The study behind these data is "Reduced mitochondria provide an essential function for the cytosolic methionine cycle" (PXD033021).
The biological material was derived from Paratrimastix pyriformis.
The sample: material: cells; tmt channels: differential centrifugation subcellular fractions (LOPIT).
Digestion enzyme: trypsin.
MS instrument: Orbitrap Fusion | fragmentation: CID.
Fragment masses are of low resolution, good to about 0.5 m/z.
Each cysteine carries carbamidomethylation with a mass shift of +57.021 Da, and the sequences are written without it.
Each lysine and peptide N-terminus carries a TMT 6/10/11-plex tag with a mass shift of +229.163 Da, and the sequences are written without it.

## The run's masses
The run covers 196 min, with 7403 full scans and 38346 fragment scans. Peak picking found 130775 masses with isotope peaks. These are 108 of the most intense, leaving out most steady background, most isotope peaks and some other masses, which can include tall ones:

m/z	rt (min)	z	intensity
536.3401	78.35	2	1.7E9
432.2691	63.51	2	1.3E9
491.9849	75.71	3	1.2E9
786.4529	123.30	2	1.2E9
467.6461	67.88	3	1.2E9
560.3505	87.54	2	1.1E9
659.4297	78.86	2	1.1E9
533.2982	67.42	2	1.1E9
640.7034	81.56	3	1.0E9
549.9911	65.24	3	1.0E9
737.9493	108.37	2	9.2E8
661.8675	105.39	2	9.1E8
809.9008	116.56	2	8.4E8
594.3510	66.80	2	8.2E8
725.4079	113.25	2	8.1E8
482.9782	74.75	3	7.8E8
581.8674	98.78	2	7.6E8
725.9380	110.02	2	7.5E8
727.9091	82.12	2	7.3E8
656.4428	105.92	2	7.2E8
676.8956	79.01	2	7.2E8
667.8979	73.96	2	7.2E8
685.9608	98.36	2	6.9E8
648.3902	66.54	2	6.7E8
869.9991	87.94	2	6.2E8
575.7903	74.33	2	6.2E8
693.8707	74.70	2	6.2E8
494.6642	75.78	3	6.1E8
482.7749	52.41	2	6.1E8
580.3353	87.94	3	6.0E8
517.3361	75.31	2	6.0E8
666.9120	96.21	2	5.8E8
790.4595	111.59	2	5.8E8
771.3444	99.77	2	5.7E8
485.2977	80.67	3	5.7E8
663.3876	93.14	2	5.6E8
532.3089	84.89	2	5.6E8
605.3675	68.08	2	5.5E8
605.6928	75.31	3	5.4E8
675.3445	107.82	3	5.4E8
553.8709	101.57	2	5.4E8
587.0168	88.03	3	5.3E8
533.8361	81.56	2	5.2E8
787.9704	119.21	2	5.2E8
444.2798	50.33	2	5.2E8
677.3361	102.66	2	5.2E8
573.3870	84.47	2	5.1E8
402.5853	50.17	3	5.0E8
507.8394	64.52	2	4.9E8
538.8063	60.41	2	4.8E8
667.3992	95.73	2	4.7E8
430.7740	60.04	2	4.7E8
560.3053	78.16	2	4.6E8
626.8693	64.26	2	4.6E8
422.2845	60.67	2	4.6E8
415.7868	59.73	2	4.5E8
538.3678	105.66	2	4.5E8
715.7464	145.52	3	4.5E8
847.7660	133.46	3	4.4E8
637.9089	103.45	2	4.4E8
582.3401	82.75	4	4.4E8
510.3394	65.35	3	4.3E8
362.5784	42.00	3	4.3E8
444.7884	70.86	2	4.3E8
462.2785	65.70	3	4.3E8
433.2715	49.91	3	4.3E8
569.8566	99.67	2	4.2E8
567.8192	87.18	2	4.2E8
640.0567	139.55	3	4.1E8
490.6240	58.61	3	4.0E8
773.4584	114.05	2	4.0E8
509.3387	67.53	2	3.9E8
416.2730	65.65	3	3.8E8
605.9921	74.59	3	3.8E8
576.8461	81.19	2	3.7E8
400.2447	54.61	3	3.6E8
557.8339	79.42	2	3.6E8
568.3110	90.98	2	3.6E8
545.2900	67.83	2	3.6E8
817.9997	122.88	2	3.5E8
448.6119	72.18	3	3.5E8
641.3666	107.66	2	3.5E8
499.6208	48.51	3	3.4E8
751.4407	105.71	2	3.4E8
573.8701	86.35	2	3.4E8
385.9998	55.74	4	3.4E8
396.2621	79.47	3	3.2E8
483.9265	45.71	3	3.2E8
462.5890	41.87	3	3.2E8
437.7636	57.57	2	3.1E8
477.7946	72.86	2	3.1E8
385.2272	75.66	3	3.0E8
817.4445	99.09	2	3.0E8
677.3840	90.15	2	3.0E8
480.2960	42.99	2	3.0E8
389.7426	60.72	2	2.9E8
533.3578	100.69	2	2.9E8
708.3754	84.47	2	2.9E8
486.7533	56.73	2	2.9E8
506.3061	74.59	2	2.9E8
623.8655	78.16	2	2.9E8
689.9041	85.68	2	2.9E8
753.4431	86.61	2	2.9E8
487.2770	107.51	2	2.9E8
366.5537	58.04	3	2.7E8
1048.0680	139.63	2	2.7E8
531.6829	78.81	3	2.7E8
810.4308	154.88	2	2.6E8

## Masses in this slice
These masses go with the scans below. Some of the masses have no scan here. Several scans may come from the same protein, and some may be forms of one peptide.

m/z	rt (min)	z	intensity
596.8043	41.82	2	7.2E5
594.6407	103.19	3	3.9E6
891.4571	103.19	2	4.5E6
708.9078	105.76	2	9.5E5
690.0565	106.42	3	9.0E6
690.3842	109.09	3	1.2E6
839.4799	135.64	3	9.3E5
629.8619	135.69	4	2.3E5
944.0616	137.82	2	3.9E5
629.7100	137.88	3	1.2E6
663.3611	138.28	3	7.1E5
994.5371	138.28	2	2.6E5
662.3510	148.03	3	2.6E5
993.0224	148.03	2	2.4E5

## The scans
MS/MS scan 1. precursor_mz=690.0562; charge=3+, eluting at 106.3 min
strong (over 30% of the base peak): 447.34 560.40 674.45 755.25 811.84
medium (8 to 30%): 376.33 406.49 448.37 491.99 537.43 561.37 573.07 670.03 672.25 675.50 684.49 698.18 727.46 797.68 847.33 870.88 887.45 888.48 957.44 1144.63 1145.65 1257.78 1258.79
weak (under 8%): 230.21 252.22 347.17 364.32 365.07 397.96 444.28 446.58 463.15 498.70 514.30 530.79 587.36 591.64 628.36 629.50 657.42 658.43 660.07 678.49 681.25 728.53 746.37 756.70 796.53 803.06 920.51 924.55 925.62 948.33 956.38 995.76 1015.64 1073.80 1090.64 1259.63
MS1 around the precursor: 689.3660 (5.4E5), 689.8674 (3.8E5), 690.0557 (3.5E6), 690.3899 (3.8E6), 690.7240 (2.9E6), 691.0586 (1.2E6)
First choice: VANNVCWALHNIAK [0.99]
Interpreted peaks: y1 (376.33) | y5(2+) (406.49) | y2 (447.34) | y2 isotope (448.37) | b3 (514.30) | b7(2+) (537.43) | y3 (560.40) | y3 isotope (561.37) | b8(2+) (573.07) | b4 (628.36) | y4-NH3 (657.42) | y4 (674.45) | y4 isotope (675.50) | b10(2+) (698.18) | b5 (727.46) | b5 isotope (728.53) | b11(2+) (755.25) | b12(2+) (811.84) | b13(2+) (847.33) | y13(2+) (870.88) | b6 (887.45) | b6 isotope (888.48) | y6 (924.55) | y6 isotope (925.62) | y7 (995.76) | b8 (1144.63) | b8 isotope (1145.65) | b9 (1257.78)

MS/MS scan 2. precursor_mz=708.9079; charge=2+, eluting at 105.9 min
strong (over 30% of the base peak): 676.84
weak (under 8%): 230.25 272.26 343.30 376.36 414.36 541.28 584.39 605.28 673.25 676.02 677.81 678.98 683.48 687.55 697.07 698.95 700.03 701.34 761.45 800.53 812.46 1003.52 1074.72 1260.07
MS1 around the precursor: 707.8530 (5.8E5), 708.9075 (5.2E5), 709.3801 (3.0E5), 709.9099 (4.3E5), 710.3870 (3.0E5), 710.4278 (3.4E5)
First choice: LAGLVEM[Oxidation]SVPR [0.90]
Interpreted peaks: y2 (272.26) | b1 (343.30) | b4 (584.39) | b5 (683.48) | precursor-H2O(2+) (700.03) | b6 (812.46) | y10 (1074.72)

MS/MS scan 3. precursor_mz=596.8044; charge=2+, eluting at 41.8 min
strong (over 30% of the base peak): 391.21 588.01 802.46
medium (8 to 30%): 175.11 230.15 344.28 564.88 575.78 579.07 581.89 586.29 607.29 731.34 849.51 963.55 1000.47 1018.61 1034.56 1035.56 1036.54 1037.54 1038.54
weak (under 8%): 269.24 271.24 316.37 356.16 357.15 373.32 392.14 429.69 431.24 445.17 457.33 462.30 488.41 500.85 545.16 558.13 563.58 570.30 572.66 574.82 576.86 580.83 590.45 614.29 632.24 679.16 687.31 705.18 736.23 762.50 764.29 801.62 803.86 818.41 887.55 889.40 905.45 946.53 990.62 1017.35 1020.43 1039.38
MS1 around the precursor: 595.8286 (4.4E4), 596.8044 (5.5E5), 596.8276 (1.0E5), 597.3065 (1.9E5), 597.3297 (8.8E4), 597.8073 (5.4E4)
First choice: NLETDSER [0.99]
Interpreted peaks: y1 (175.11) | a1 (316.37) | b1 (344.28) | y3 (391.21) | y3 isotope (392.14) | b2 (457.33) | b3 (586.29) | precursor-H2O(2+) (588.01) | y5 (607.29) | b5 (802.46) | y7 (849.51) | b6 (889.40) | b7-H2O (1000.47) | b7 (1018.61)

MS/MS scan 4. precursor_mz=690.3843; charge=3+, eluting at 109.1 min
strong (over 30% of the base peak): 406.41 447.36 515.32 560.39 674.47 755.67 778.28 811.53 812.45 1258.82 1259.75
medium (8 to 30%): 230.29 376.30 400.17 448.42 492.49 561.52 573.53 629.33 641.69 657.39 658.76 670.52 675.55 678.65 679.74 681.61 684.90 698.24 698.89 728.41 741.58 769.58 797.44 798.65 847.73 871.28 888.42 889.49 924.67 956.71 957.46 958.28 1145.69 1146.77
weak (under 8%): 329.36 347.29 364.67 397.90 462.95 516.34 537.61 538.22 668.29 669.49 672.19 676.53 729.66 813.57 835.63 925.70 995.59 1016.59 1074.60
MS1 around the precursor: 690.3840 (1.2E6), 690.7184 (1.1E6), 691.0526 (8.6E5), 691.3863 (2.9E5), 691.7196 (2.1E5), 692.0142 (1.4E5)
Compared with scan 1, this peptide measures about 0.98 Da heavier. The peaks in common include scan 1's y1, y2, y3, y4, y5(2+), y6, y7 and y13(2+).
First choice: VAN[Deamidated]NVCWALHNIAK [0.90]; else VANN[Deamidated]VCWALHNIAK [0.10]
Interpreted peaks, assuming the first: b1 (329.36) | y1 (376.30) | b2 (400.17) | y5(2+) (406.41) | y2 (447.36) | y2 isotope (448.42) | y6(2+) (462.95) | b3 (515.32) | b3 isotope (516.34) | y3 (560.39) | y3 isotope (561.52) | b8(2+) (573.53) | b4 (629.33) | y4-NH3 (657.39) | y4 (674.47) | y4 isotope (675.55) | b10(2+) (698.24) | b5 (728.41) | b11(2+) (755.67) | y11(2+) (778.28) | y5 (811.53) | y12(2+) (835.63) | b13(2+) (847.73) | y13(2+) (871.28) | b6 (888.42) | b6 isotope (889.49) | y6 (924.67) | y6 isotope (925.70) | y7 (995.59) | b7 (1074.60) | b8 (1145.69) | b8 isotope (1146.77)

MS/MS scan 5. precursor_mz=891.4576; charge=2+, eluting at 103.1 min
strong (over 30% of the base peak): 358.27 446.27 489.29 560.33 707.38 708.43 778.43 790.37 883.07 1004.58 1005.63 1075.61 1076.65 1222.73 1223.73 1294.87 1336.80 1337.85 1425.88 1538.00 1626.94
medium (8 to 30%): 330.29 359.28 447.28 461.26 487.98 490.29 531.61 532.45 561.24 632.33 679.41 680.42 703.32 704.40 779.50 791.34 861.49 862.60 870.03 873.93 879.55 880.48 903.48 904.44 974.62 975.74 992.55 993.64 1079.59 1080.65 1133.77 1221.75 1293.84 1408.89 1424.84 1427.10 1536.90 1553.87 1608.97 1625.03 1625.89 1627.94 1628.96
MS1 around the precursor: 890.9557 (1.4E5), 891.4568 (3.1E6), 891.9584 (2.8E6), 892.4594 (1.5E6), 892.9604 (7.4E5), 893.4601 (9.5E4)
First choice: QMAFATLSAADAEAR [0.99]
Interpreted peaks: a1 (330.29) | b1 (358.27) | b1 isotope (359.28) | y4 (446.27) | y4 isotope (447.28) | a2 (461.26) | b2 (489.29) | b2 isotope (490.29) | b3 (560.33) | y5 (561.24) | y6 (632.33) | a4 (679.41) | y7 (703.32) | y7 isotope (704.40) | b4 (707.38) | b5 (778.43) | b5 isotope (779.50) | y8 (790.37) | y8 isotope (791.34) | b6-H2O (861.49) | b6-H2O isotope (862.60) | b6 (879.55) | y9 (903.48) | b7-H2O (974.62) | b7-H2O isotope (975.74) | b7 (992.55) | y10 (1004.58) | y11 (1075.61) | b8 (1079.59) | b10 (1221.75) | y12 (1222.73) | b11 (1336.80) | y14 (1424.84) | b13 (1536.90)

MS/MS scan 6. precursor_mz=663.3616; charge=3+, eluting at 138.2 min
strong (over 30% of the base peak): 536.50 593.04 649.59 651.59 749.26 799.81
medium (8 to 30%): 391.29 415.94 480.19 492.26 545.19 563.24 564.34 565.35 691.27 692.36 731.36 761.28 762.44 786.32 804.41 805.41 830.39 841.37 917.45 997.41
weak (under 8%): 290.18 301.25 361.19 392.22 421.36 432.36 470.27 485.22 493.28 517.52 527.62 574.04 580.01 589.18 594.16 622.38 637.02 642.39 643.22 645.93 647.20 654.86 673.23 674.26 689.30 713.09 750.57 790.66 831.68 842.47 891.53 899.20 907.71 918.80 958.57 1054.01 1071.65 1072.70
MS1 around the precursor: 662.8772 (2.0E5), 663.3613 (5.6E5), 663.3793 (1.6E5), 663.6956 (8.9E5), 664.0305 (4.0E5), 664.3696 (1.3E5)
First choice: MSPEGVQLLIQATTDR [0.99]
Interpreted peaks: y2 (290.18) | b1 (361.19) | y3 (391.29) | y3 isotope (392.22) | y4 (492.26) | y4 isotope (493.28) | b8(2+) (536.50) | b3 or y5-H2O (545.19) | y5 (563.24) | y10(2+) (580.01) | b9(2+) (593.04) | b10(2+) (649.59) | y6 (691.27) | y6 isotope (692.36) | b5 (731.36) | b12(2+) (749.26) | y7-H2O (786.32) | b13(2+) (799.81) | y7 (804.41) | y7 isotope (805.41) | b6 (830.39) | y8 (917.45) | b7 (958.57) | b8 (1071.65) | b8 isotope (1072.70)

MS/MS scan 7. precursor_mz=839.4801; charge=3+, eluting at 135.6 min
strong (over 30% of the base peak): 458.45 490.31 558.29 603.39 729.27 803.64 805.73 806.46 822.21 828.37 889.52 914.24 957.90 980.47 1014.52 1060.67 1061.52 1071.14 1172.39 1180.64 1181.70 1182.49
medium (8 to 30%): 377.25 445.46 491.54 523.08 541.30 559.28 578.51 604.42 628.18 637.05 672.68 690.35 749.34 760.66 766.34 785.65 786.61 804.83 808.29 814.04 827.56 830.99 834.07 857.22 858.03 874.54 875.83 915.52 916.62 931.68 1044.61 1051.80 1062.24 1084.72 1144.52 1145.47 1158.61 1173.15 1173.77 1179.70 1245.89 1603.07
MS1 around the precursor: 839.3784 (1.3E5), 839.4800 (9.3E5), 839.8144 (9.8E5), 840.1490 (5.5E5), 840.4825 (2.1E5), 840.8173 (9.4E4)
First choice: FLLSLAGELANNEKPSQAR [0.99]
Interpreted peaks: b1 (377.25) | y6(2+) (458.45) | b2 (490.31) | y7(2+) (523.08) | y5-NH3 (541.30) | y5 (558.29) | y5 isotope (559.28) | b9-H2O(2+) (578.51) | b3 (603.39) | b3 isotope (604.42) | y9(2+) (637.05) | y10(2+) (672.68) | b4 (690.35) | y11(2+) (729.27) | b5 (803.64) | b5 isotope (804.83) | y13(2+) (822.21) | b6 (874.54) | y15(2+) (914.24) | y6 (915.52) | y6 isotope (916.62) | b7 (931.68) | y16(2+) (957.90) | b14(2+) (980.47) | y17(2+) (1014.52) | y7 (1044.61) | b8 (1060.67) | y8 (1158.61) | b9 (1173.77)

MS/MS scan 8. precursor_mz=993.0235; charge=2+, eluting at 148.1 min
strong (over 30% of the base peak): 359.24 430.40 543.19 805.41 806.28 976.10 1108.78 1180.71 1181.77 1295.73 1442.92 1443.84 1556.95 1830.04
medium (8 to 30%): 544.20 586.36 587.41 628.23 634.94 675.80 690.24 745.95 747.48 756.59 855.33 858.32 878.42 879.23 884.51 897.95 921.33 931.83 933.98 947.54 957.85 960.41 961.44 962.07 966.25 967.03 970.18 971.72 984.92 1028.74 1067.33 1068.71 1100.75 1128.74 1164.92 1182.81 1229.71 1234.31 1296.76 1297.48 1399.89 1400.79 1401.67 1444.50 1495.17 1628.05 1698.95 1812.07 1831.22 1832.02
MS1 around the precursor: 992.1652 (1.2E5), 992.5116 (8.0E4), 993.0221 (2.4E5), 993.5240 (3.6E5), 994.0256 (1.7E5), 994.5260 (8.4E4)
First choice: EAIFDCYTGILQGLR [0.99]
Interpreted peaks: b1 (359.24) | b2 (430.40) | b3 (543.19) | b3 isotope (544.20) | y5 (586.36) | b4 (690.24) | y7 (756.59) | b5 (805.41) | b5 isotope (806.28) | b6-H2O (947.54) | precursor-NH3(2+) (984.92) | b7 (1128.74) | y10 (1180.71) | b8 (1229.71) | y11 (1295.73) | y11 isotope (1296.76) | b10 (1399.89) | b10 isotope (1400.79) | y12 (1442.92)

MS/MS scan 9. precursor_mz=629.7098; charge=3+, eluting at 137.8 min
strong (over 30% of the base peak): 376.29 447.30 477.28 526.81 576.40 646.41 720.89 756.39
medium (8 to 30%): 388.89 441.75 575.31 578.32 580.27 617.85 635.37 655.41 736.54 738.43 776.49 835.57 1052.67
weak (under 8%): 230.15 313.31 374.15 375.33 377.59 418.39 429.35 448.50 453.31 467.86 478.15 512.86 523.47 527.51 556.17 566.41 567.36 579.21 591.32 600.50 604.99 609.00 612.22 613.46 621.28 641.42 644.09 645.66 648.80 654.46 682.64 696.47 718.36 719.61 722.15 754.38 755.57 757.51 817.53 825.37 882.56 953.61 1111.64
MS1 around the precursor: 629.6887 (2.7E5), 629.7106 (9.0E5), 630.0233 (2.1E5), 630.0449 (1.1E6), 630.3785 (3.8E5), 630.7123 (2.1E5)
First choice: SNPILQAVVTGMAK [0.99]
Interpreted peaks: y1 (376.29) | y2-H2O (429.35) | b6(2+) (441.75) | y2 (447.30) | y7(2+) (467.86) | b7(2+) (477.28) | b8(2+) (526.81) | b9(2+) (576.40) | y3 (578.32) | y3 isotope (579.21) | b10-H2O(2+) (617.85) | y4 (635.37) | b4 (641.42) | b11-H2O(2+) (646.41) | b11(2+) (655.41) | b12(2+) (720.89) | y5 or b5-H2O (736.54) | b5 (754.38) | b13(2+) (756.39) | y6-H2O (817.53) | y6 (835.57) | b6 (882.56) | b7 (953.61) | b8 (1052.67)

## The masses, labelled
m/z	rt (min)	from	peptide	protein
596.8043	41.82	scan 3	NLETDSER	Importin subunit beta-1 (A0ABQ8USY4)
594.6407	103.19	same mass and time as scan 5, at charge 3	QMAFATLSAADAEAR	Importin subunit beta-1 (A0ABQ8USY4)
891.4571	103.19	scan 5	QMAFATLSAADAEAR	Importin subunit beta-1 (A0ABQ8USY4)
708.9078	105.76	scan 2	LAGLVEM[Oxidation]SVPR	Importin subunit beta-1 (A0ABQ8USY4)
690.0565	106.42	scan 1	VANNVCWALHNIAK	Importin subunit beta-1 (A0ABQ8USY4)
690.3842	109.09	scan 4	VAN[Deamidated]NVCWALHNIAK (site uncertain)	Importin subunit beta-1 (A0ABQ8USY4)
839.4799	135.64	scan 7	FLLSLAGELANNEKPSQAR	Importin subunit beta-1 (A0ABQ8USY4)
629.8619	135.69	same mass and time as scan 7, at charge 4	FLLSLAGELANNEKPSQAR	Importin subunit beta-1 (A0ABQ8USY4)
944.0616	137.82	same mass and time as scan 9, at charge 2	SNPILQAVVTGMAK	Importin subunit beta-1 (A0ABQ8USY4)
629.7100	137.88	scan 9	SNPILQAVVTGMAK	Importin subunit beta-1 (A0ABQ8USY4)
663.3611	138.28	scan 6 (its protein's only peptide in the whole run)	MSPEGVQLLIQATTDR	Uncharacterized protein (A0ABQ8U9C8) (rests on one peptide)
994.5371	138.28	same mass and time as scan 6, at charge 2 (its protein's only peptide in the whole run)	MSPEGVQLLIQATTDR	Uncharacterized protein (A0ABQ8U9C8) (rests on one peptide)
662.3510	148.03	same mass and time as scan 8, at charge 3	EAIFDCYTGILQGLR	Importin subunit beta-1 (A0ABQ8USY4)
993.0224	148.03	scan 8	EAIFDCYTGILQGLR	Importin subunit beta-1 (A0ABQ8USY4)

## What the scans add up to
- Scans 1, 2, 3, 4, 5, 7, 8 and 9: 7 peptides of Importin subunit beta-1 (PAPYR_1451, A0ABQ8USY4). These scans cover residues 35-53, 93-107, 169-182, 206-213, 404-414, 466-479 and 753-767 of its 856 residues.